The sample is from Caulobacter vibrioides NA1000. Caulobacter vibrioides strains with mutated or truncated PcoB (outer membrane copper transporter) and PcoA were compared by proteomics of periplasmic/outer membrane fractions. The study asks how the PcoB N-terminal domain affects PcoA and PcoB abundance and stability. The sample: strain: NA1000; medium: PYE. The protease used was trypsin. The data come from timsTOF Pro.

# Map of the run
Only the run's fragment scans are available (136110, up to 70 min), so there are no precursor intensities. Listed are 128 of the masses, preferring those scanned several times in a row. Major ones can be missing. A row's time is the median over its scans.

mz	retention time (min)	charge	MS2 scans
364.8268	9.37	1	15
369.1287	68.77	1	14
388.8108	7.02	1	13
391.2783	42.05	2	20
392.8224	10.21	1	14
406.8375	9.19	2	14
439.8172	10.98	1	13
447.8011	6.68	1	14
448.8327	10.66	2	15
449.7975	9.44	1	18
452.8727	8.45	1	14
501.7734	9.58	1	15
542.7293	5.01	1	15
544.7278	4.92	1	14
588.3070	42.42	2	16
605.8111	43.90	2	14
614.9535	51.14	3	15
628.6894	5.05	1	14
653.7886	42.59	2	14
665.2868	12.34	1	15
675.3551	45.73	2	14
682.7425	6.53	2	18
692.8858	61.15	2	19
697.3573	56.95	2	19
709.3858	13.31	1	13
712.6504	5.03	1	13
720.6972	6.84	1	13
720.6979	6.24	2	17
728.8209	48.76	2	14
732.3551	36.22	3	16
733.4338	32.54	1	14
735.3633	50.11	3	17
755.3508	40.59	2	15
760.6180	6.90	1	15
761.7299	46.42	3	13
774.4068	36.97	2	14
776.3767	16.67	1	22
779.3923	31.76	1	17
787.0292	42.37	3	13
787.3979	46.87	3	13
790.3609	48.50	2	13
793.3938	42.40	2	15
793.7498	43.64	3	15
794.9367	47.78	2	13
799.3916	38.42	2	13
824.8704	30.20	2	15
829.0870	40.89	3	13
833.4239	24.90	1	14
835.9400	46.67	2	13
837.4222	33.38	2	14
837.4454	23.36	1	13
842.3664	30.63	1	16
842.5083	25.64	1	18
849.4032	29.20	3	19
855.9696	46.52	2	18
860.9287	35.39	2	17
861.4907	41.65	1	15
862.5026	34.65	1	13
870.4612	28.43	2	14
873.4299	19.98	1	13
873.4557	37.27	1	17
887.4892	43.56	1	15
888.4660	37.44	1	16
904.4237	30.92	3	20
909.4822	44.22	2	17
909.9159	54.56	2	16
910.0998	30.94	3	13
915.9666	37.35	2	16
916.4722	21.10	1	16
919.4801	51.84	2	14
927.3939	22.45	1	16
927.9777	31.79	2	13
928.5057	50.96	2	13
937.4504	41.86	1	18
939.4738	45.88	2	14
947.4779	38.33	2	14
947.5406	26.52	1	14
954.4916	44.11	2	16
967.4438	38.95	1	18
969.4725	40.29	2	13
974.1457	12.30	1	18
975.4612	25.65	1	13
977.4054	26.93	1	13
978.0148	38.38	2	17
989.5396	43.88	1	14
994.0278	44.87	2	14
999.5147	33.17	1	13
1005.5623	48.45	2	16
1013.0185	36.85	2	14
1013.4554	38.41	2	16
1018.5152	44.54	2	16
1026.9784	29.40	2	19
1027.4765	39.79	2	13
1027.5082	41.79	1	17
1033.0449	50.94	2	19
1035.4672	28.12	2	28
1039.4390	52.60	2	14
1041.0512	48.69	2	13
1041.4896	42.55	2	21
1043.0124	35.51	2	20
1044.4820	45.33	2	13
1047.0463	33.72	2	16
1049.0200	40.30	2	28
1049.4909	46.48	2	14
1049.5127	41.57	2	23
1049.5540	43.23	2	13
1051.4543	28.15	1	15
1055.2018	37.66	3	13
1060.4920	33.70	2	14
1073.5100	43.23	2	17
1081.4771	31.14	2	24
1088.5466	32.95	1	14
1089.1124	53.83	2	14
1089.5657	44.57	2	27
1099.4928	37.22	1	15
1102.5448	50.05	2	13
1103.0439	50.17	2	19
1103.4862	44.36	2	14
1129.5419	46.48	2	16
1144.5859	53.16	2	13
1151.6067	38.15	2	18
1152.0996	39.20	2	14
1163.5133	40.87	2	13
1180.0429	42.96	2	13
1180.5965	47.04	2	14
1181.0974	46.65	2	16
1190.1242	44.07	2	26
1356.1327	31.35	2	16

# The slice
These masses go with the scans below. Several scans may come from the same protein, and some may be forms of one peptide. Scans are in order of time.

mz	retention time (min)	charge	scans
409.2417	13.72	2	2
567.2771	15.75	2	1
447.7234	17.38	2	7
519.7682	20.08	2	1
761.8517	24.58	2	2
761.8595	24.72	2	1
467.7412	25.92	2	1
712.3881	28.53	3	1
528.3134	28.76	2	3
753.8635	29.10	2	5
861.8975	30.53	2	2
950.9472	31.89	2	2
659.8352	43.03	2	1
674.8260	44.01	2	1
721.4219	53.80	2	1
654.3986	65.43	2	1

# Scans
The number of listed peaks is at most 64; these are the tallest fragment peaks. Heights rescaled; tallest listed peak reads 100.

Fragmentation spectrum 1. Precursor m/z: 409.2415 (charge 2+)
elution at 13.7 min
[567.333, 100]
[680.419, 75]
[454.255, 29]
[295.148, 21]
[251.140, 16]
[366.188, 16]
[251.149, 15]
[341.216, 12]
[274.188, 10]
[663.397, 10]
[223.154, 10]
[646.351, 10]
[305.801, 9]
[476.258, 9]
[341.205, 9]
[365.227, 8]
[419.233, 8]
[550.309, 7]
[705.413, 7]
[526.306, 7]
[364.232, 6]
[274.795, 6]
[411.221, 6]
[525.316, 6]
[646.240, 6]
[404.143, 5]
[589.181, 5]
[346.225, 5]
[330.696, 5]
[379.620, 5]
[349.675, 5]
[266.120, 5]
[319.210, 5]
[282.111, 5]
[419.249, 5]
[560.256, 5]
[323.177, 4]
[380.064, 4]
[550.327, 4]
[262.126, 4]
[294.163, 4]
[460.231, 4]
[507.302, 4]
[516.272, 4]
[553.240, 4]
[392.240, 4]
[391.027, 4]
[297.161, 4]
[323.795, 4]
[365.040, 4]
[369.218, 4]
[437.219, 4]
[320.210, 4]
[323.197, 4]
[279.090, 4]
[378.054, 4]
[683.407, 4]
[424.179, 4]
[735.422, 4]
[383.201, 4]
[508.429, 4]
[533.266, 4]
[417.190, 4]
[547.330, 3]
Peak labels: 454.255 = y4, 567.333 = y5 +L, 680.419 = y6 +L, 251.149 = b2 +HL, 364.232 = b3 +L, 295.148 = y2-NH3, 366.188 = y3-NH3, 437.219 = y4-NH3, 550.309 = y5-NH3, 663.397 = y6-NH3, 346.225 = b3-H2O, 223.154 = a2
Call: HLLAAHR
Reliability: medium

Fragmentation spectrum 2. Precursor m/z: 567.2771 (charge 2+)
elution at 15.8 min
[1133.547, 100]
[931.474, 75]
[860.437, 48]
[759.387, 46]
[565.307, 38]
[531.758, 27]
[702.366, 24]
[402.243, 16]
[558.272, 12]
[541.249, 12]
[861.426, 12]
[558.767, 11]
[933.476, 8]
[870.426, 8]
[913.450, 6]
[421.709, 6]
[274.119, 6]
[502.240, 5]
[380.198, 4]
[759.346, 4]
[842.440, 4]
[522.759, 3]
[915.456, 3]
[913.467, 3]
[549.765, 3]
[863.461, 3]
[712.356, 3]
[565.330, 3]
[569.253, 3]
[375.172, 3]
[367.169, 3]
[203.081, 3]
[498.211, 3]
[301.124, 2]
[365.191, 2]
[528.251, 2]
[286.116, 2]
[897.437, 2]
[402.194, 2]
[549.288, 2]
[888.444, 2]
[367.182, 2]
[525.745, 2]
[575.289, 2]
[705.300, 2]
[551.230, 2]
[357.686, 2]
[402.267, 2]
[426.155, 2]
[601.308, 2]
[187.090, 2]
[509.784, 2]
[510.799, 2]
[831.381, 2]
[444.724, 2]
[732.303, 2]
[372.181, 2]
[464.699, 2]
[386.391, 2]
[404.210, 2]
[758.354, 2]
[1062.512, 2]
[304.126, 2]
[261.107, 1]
Peak labels: 402.243 = y3 +VQR, 565.307 = y4 +Y, 702.366 = y5 +H, 759.387 = y6 +G, 380.198 = y6++, 860.437 = y7 +T, 931.474 = y8 +A, 1062.512 = y9 +M, 531.758 = y9++, 203.081 = b2 +AM, 274.119 = b3 +A, 375.172 = b4 +T, 569.253 = b6 +GH, 732.303 = b7 +Y, 831.381 = b8 +V, 421.709 = y7-H2O++, 913.467 = y8-H2O, 522.759 = y9-H2O++, 551.230 = b6-H2O, 558.272 = parent-H2O++, 558.767 = parent-NH3++, 1133.547 = parent, 367.169 = ATGH internal, 528.251 = HYVQ internal
Call: AMATGHYVQR
Reliability: high

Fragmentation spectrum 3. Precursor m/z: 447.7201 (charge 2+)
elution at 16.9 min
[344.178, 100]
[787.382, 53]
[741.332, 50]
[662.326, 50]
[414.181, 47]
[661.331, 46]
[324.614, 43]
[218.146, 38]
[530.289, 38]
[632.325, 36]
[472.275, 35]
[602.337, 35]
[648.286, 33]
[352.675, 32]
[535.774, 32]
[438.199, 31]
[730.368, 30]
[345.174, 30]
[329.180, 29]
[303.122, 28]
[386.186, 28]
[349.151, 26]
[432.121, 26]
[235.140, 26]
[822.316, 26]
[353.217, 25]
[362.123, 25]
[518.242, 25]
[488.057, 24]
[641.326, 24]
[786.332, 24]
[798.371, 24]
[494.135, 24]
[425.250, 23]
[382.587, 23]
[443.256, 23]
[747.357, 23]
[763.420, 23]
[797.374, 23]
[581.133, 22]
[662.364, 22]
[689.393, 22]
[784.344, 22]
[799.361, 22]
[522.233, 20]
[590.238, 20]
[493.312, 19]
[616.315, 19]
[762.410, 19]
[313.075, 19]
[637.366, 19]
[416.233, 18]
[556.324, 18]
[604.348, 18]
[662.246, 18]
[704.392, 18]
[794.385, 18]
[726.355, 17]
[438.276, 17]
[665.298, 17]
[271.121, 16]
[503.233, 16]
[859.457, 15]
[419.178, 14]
Peak labels: none made
Call: unknown

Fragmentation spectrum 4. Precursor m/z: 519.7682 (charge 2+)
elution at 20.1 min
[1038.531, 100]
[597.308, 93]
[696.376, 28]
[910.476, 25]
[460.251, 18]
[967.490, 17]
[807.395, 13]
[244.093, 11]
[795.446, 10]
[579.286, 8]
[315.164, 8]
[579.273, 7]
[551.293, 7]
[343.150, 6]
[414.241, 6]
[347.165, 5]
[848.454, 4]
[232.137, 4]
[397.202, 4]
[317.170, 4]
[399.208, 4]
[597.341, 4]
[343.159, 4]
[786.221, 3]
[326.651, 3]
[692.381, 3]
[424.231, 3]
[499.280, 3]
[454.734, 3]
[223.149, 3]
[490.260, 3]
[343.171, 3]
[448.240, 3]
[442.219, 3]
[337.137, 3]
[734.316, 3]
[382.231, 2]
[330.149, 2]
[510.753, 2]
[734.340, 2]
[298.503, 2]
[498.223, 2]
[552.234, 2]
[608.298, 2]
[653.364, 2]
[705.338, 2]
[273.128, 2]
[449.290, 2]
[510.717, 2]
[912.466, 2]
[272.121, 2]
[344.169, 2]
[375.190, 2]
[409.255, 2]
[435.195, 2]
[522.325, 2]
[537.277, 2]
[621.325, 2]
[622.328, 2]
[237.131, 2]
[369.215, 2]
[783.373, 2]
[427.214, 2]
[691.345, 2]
Peak labels: 232.137 = y2 +GR, 347.165 = y3 +D, 460.251 = y4 +L, 597.308 = y5 +H, 696.376 = y6 +V, 795.446 = y7 +V, 910.476 = y8 +D, 967.490 = y9 +G, 244.093 = b3 +AGD, 343.159 = b4 +V, 579.286 = b6 +VH, 692.381 = b7 +L, 807.395 = b8 +D, 315.164 = a4, 551.293 = a6, 1038.531 = parent, 272.121 = GDV internal
Call: AGDVVHLDGR
Reliability: high

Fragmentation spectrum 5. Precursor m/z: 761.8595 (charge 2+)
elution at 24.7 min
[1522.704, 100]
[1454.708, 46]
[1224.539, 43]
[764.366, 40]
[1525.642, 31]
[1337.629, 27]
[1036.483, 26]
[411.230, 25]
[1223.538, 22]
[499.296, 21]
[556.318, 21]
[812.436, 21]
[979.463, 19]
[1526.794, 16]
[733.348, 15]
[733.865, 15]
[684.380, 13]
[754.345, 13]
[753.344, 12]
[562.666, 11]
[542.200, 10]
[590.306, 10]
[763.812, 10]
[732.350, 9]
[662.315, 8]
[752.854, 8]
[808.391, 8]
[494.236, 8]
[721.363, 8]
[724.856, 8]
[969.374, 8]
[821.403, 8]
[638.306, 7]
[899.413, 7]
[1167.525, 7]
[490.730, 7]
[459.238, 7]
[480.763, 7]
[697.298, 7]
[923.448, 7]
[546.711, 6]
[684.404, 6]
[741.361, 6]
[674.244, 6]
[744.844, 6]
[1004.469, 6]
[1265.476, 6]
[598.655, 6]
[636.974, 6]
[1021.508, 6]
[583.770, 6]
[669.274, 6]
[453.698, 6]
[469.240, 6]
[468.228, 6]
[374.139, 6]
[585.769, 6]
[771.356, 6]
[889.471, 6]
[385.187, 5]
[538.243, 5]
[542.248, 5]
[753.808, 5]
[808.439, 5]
Peak labels: 494.236 = y4, 721.363 = y7 +GGL, 808.391 = y8 +S, 979.463 = y10 +GN, 1036.483 = y11 +G, 1167.525 = y12 +M, 1224.539 = y13 +G, 1337.629 = y14 +L, 733.348 = y16++ +GA, 752.854 = parent-H2O++, 753.344 = parent-NH3++, 1522.704 = parent
Call: GGALGMGGNSGGLM(+15.99)TAR
Reliability: high

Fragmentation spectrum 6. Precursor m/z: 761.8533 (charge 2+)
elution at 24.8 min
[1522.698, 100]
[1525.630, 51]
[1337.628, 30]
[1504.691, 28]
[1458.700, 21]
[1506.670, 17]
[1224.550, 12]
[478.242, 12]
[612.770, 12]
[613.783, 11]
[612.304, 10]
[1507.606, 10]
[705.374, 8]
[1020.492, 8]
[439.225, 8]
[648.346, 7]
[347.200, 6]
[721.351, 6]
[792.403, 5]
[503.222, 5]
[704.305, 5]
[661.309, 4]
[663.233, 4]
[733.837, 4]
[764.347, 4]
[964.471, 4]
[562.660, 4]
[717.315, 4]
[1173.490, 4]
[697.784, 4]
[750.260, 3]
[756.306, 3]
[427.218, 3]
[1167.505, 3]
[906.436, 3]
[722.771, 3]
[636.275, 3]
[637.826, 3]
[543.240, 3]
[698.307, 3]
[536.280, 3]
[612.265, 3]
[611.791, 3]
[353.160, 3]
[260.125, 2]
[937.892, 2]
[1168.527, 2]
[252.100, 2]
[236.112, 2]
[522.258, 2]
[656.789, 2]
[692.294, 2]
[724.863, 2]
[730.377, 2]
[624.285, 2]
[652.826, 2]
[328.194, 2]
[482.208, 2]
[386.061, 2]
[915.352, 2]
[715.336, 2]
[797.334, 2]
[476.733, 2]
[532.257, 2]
Same precursor as scan 5 and at about the same time. A modification may sit on another residue here, which would move the fragments between the two sites. Recurring here: scan 5's y12, y13 and y14.
Peak labels: 347.200 = y3 +TAR, 478.242 = y4 +M, 648.346 = y6 +GL, 705.374 = y7 +G, 792.403 = y8 +S, 906.436 = y9 +N, 1020.492 = y11 +GG, 1167.505 = y12 +M(+15.99), 1224.550 = y13 +G, 612.770 = y13++, 1337.628 = y14 +L, 503.222 = b6, 439.225 = b6-CH4SO, 915.352 = b12-NH3, 1522.698 = parent
Call: GGALGM(+15.99)GGNSGGLMTAR
Reliability: high

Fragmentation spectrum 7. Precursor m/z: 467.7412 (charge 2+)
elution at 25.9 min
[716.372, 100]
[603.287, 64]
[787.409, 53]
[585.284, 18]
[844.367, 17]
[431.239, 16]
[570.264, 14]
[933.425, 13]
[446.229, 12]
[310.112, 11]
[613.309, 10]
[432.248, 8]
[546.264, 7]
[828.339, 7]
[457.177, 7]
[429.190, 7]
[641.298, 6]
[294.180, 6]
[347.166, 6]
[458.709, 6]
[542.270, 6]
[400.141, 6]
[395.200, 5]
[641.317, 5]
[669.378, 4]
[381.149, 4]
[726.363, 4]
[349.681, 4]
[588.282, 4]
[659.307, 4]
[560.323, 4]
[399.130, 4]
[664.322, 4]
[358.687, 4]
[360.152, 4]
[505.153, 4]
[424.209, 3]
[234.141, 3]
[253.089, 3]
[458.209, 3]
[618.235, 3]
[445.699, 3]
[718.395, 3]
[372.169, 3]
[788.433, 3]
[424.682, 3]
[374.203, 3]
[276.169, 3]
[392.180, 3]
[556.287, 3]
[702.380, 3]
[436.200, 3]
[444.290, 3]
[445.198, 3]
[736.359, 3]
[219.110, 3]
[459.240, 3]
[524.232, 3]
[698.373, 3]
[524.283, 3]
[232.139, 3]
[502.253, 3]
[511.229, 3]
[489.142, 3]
Peak labels: 294.180 = y2 +FK, 431.239 = y3 +H, 546.264 = y4 +D, 603.287 = y5 +G, 716.372 = y6 +I, 358.687 = y6++, 787.409 = y7 +A, 219.110 = b2 +FA, 641.298 = b6, 276.169 = y2-H2O, 585.284 = y5-H2O, 349.681 = y6-H2O++, 613.309 = a6, 310.112 = GDH internal
Call: FAIGDHFK
Reliability: high

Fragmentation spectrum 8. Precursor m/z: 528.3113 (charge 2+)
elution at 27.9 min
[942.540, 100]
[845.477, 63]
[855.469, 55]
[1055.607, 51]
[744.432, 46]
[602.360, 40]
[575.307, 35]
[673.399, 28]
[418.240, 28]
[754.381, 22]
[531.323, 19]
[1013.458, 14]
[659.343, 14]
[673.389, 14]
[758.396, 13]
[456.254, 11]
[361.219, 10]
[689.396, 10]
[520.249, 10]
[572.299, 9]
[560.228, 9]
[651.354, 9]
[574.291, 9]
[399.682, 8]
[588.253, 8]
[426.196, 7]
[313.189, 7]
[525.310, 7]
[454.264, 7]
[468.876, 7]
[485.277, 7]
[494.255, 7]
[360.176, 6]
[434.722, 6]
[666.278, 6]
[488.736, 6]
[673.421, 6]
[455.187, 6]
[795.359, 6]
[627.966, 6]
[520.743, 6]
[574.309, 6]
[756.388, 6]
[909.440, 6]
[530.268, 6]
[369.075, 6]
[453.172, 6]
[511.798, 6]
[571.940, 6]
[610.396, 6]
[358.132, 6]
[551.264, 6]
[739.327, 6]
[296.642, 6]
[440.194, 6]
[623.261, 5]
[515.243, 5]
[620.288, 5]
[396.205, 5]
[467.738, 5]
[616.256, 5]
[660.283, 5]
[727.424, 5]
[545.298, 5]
Peak labels: 361.219 = y3 +VSR, 418.240 = y4 +G, 531.323 = y5 +L, 602.360 = y6 +A, 673.399 = y7 +A, 744.432 = y8 +A, 845.477 = y9 +T, 942.540 = y10 +P, 454.264 = b5, 525.310 = b6 +A, 313.189 = AALG internal
Call: IPTAAALGVSR
Reliability: high

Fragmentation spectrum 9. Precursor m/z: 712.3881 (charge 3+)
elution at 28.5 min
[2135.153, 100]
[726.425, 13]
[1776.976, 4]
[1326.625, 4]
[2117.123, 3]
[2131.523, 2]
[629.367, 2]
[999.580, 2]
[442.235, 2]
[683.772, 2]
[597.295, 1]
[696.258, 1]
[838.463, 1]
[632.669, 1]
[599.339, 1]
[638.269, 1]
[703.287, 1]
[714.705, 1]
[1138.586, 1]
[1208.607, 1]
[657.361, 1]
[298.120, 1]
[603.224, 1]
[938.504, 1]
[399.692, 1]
Peak labels: 629.367 = y7, 726.425 = y8 +P, 599.339 = y13++, 838.463 = y17++, 1776.976 = y18 +T, 597.295 = b6, 938.504 = b9 +ILD, 442.235 = b5-H2O, 2135.153 = parent
Call: SGLTTHILDQASGKPAAGVGVR
Reliability: fairly high

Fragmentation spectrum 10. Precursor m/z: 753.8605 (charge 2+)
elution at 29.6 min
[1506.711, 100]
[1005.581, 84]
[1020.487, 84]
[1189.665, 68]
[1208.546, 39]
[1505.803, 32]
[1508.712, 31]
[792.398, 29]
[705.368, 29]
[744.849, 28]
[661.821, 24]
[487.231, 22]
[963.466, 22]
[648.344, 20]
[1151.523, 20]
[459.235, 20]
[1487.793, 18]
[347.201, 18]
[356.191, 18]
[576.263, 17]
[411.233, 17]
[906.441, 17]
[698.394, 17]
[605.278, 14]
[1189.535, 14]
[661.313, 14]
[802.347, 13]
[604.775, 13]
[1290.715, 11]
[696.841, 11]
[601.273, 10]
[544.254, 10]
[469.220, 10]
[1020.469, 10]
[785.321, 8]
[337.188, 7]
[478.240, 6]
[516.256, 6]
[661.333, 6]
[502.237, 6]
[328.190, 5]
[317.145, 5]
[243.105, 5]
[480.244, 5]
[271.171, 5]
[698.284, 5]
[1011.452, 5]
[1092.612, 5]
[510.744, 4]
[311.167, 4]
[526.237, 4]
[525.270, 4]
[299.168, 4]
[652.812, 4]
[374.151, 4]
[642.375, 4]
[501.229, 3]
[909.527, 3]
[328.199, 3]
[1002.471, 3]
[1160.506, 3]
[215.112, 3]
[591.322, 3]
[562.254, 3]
Relative to scan 6, the neutral mass is about 15.99 Da lighter. Recurring here: scan 6's y3, y4, y6, y7, y8, y9 and y11. Moved by the same mass, divided by the ion's charge: that scan's b6 to 487.231, y12 to 1151.523, y13 to 1208.546, y13++ to 604.775.
Peak labels: 347.201 = y3 +TAR, 478.240 = y4 +M, 591.322 = y5 +L, 648.344 = y6 +G, 705.368 = y7 +G, 792.398 = y8 +S, 906.441 = y9 +N, 963.466 = y10 +G, 1020.487 = y11 +G, 510.744 = y11++, 1151.523 = y12 +M, 576.263 = y12++, 1208.546 = y13 +G, 604.775 = y13++, 661.313 = y14++ +L, 696.841 = y15++ +A, 299.168 = b4, 356.191 = b5 +G, 487.231 = b6 +M, 544.254 = b7 +G, 601.273 = b8 +G, 802.347 = b10 +NS, 1160.506 = b14, 1002.471 = y11-H2O, 502.237 = y11-NH3++, 652.812 = y14-NH3++, 469.220 = b6-H2O, 526.237 = b7-H2O, 698.284 = b9-NH3, 785.321 = b10-NH3, 1011.452 = b13-H2O, 459.235 = a6, 516.256 = a7, 744.849 = parent-H2O++, 1506.711 = parent, 605.278 = y13++ M+1
Call: GGALGMGGNSGGLMTAR
Reliability: high

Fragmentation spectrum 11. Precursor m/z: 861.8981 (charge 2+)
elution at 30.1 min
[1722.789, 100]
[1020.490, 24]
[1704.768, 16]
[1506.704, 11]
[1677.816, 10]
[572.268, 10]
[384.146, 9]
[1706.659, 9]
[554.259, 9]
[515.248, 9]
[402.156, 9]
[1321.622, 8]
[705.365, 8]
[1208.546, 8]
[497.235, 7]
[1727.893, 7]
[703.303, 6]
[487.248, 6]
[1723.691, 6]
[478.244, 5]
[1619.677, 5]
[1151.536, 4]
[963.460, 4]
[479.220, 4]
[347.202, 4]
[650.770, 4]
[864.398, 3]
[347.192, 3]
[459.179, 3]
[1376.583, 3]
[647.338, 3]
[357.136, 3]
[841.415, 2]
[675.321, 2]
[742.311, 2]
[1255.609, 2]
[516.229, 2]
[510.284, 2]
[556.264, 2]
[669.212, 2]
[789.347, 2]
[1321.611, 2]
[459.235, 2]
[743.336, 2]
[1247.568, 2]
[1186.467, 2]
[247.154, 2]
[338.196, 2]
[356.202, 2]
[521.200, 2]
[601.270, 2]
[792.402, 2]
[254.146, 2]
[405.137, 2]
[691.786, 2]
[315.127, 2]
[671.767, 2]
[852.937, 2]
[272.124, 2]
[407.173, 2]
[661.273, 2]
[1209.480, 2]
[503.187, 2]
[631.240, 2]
Compared with scan 10, the neutral mass is about 216.08 Da heavier. Recurring here: scan 10's y3, y4, y7, y8, y10, y11, y12 and y13. Moved by the same mass: scan 10's b4 to 515.248 (b6 here), b5 to 572.268 (b7 here), b6 to 703.303 (b8 here), b14 to 1376.583 (b16 here).
Peak labels: 347.202 = y3 +TAR, 478.244 = y4 +M, 705.365 = y7 +GGL, 792.402 = y8 +S, 963.460 = y10 +GN, 1020.490 = y11 +G, 1151.536 = y12 +M, 1208.546 = y13 +G, 1321.622 = y14 +L, 1506.704 = y17 +GGA, 402.156 = b5, 515.248 = b6 +L, 572.268 = b7 +G, 703.303 = b8 +M, 1376.583 = b16, 384.146 = b5-H2O, 497.235 = b6-H2O, 554.259 = b7-H2O, 742.311 = b9-H2O, 487.248 = a6, 1722.789 = parent, 315.127 = EGGA internal
Call: SEGGALGMGGNSGGLMTAR
Reliability: high

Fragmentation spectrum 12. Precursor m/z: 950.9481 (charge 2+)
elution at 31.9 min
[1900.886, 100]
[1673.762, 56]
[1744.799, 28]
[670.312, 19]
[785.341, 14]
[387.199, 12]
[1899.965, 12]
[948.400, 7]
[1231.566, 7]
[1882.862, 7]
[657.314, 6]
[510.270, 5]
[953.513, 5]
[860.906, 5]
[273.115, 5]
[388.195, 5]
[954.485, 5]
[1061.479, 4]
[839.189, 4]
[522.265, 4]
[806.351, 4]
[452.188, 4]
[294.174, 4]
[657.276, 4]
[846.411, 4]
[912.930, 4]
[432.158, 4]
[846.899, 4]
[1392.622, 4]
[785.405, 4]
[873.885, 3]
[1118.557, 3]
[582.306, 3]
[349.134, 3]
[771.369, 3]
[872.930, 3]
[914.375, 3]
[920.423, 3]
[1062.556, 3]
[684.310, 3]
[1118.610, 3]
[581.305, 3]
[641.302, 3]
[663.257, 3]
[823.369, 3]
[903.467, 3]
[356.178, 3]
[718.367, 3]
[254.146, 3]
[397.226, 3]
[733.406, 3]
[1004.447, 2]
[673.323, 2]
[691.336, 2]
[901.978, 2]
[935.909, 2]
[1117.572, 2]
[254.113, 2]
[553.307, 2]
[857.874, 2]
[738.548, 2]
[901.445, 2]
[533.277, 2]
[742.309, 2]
Peak labels: 387.199 = y3 +PDR, 670.312 = y6 +PAD, 785.341 = y7 +D, 948.400 = y8 +Y, 1061.479 = y9 +L, 1673.762 = y15, 1744.799 = y16 +A, 510.270 = b6, 581.305 = b7 +A, 1231.566 = b12, 273.115 = y2-NH3, 823.369 = b9-NH3, 553.307 = a7, 1900.886 = parent
Call: GVAPGQAC(+57.02)VLYDPADPDR
Reliability: high

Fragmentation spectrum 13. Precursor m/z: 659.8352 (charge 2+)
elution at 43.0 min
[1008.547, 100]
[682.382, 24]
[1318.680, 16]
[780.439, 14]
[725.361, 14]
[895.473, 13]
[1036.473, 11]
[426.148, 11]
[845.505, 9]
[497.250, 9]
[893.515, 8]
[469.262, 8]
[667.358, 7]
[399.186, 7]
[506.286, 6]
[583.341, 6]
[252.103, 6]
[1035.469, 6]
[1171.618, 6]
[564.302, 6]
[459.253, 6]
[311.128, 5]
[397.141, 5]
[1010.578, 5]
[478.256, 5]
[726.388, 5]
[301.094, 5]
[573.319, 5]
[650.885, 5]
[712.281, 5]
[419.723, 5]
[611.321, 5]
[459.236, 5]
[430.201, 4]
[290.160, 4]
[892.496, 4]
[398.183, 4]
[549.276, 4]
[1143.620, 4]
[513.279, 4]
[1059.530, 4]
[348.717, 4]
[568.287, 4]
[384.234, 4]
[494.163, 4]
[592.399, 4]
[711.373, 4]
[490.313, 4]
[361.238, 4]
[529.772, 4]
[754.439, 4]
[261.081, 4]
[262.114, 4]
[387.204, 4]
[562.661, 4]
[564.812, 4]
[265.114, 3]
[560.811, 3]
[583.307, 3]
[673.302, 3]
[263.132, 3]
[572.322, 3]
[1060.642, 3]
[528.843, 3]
Peak labels: 311.128 = y2 +YE, 426.148 = y3 +D, 1035.469 = y8, 780.439 = b7, 893.515 = b8 +L, 1008.547 = b9 +D, 1171.618 = b10 +Y, 1143.620 = a10, 398.183 = PHY internal, 497.250 = PHYV internal, 513.279 = HYVL internal, 725.361 = PHYVLD internal
Call: IGIPHYVLDYE
Reliability: high

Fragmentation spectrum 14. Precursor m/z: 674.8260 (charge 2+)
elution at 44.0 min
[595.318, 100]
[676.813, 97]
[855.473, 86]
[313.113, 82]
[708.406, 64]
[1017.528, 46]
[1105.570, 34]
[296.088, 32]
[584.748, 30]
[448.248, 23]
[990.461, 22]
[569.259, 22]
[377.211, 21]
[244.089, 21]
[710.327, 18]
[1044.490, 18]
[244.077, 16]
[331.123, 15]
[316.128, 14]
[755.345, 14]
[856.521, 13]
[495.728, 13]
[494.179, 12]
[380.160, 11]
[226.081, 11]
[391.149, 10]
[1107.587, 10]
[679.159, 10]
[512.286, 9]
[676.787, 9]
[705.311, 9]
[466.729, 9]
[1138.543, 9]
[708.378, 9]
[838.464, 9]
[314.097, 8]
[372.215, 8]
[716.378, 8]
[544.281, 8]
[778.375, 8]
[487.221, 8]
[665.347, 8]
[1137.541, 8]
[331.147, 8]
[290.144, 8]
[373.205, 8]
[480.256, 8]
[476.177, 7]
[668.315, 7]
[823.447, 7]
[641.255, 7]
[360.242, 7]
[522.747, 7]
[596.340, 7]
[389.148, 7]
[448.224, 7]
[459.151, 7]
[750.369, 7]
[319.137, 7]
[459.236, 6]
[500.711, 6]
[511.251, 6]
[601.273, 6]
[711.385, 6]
Peak labels: 377.211 = y3 +TTR, 448.248 = y4 +A, 595.318 = y5 +F, 708.406 = y6 +L, 855.473 = y7 +F, 1105.570 = y9 +SY, 244.089 = b2 +DQ, 331.123 = b3 +S, 494.179 = b4 +Y, 641.255 = b5 +F, 544.281 = y9-H2O++, 226.081 = b2-H2O, 313.113 = b3-H2O, 314.097 = b3-NH3, 476.177 = b4-H2O, 511.251 = SYFL internal
Call: DQSYFLFATTR
Reliability: high

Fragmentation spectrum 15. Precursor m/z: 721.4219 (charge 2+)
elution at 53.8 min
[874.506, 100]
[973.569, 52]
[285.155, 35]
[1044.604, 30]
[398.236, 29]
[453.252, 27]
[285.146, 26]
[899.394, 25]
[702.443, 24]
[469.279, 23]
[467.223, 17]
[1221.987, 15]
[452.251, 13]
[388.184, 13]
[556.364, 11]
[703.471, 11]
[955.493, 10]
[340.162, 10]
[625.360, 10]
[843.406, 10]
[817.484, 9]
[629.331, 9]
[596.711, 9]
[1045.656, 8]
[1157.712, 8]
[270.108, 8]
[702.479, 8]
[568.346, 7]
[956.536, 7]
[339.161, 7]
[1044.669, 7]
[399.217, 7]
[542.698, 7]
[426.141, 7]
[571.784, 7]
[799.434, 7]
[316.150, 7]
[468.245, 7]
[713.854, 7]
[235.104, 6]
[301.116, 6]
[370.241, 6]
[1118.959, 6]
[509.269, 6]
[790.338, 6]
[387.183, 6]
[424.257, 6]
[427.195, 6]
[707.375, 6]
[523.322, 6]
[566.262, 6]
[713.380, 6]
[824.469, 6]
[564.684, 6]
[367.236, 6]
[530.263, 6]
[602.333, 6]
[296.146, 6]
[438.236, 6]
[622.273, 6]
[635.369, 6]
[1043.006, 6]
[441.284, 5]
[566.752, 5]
Peak labels: 702.443 = y6, 817.484 = y7 +D, 874.506 = y8 +G, 973.569 = y9 +V, 1044.604 = y10 +A, 1157.712 = y11 +I, 285.155 = b3 +GLN, 398.236 = b4 +I, 469.279 = b5 +A, 568.346 = b6 +V, 625.360 = b7 +G, 956.536 = y9-NH3, 452.251 = b5-NH3, 370.241 = a4, 441.284 = a5, 270.108 = GDP internal
Call: GLNIAVGDPLFVVK
Reliability: fairly high

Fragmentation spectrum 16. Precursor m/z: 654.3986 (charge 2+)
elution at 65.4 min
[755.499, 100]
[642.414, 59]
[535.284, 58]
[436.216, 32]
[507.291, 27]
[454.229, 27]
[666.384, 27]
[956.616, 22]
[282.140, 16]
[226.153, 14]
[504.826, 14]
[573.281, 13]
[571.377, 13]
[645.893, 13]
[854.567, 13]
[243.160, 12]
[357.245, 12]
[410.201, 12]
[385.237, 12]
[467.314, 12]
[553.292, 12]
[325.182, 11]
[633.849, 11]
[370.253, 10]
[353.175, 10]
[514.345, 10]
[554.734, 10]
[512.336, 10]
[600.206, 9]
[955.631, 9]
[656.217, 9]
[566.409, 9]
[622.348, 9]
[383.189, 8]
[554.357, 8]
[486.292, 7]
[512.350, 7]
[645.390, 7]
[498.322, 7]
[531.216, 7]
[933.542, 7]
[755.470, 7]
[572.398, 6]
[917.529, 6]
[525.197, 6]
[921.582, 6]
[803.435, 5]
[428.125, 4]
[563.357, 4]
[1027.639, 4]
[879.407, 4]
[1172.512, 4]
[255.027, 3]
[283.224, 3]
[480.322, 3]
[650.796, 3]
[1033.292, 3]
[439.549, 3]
Peak labels: 357.245 = y3 +LPK, 571.377 = y5 +TL, 642.414 = y6 +A, 755.499 = y7 +L, 854.567 = y8 +V, 955.631 = y9 +T, 563.357 = y11++ +VA, 282.140 = b3 +(-17.03)-QAV, 353.175 = b4 +A, 454.229 = b5 +T, 553.292 = b6 +V, 666.384 = b7 +L, 226.153 = y2-H2O, 554.357 = y5-NH3, 504.826 = y10-H2O++, 436.216 = b5-H2O, 535.284 = b6-H2O, 933.542 = b10-H2O, 325.182 = a4, 645.390 = parent-H2O++, 645.893 = parent-NH3++
Call: (-17.03)-QAVATVLATLLPK
Reliability: high

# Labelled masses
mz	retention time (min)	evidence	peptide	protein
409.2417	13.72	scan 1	HLLAAHR (uncertain)	vanR, if the peptide is right
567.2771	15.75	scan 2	AMATGHYVQR	mnmA
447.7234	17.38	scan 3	not assigned	-
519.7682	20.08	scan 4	AGDVVHLDGR	mnmA
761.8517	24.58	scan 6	GGALGM(+15.99)GGNSGGLMTAR	Protein-export membrane protein SecG (A0A0H3C945)
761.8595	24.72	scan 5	GGALGMGGNSGGLM(+15.99)TAR	Protein-export membrane protein SecG (A0A0H3C945)
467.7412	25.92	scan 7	FAIGDHFK	CC_2620
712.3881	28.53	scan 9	SGLTTHILDQASGKPAAGVGVR	CC_2620
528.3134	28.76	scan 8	IPTAAALGVSR	vanR
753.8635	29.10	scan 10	GGALGMGGNSGGLMTAR	Protein-export membrane protein SecG (A0A0H3C945)
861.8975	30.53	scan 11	SEGGALGMGGNSGGLMTAR	Protein-export membrane protein SecG (A0A0H3C945)
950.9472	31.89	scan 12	GVAPGQAC(+57.02)VLYDPADPDR	mnmA
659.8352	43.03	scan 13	IGIPHYVLDYE	mnmA
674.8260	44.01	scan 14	DQSYFLFATTR	mnmA
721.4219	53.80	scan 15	GLNIAVGDPLFVVK	mnmA
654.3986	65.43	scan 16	(-17.03)-QAVATVLATLLPK	NAD(FAD)-utilizing dehydrogenase (A0A0H3C7P9)

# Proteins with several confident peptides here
- Scans 2, 4, 12, 13, 14 and 15: 6 peptides of tRNA-specific 2-thiouridylase MnmA (mnmA, P58074). These scans cover residues 73-83, 130-139, 160-170, 230-239, 257-270 and 347-364 of its 383 residues.
- Scans 5, 6, 10 and 11: 2 peptides of Protein-export membrane protein SecG (CCNA_01790, A0A0H3C945). These scans cover residues 26-44 of its 155 residues.
- Scans 7 and 9: 2 peptides of 5-hydroxyisourate hydrolase (CC_2620, Q9A545). These scans cover residues 2-23 and 63-70 of its 115 residues.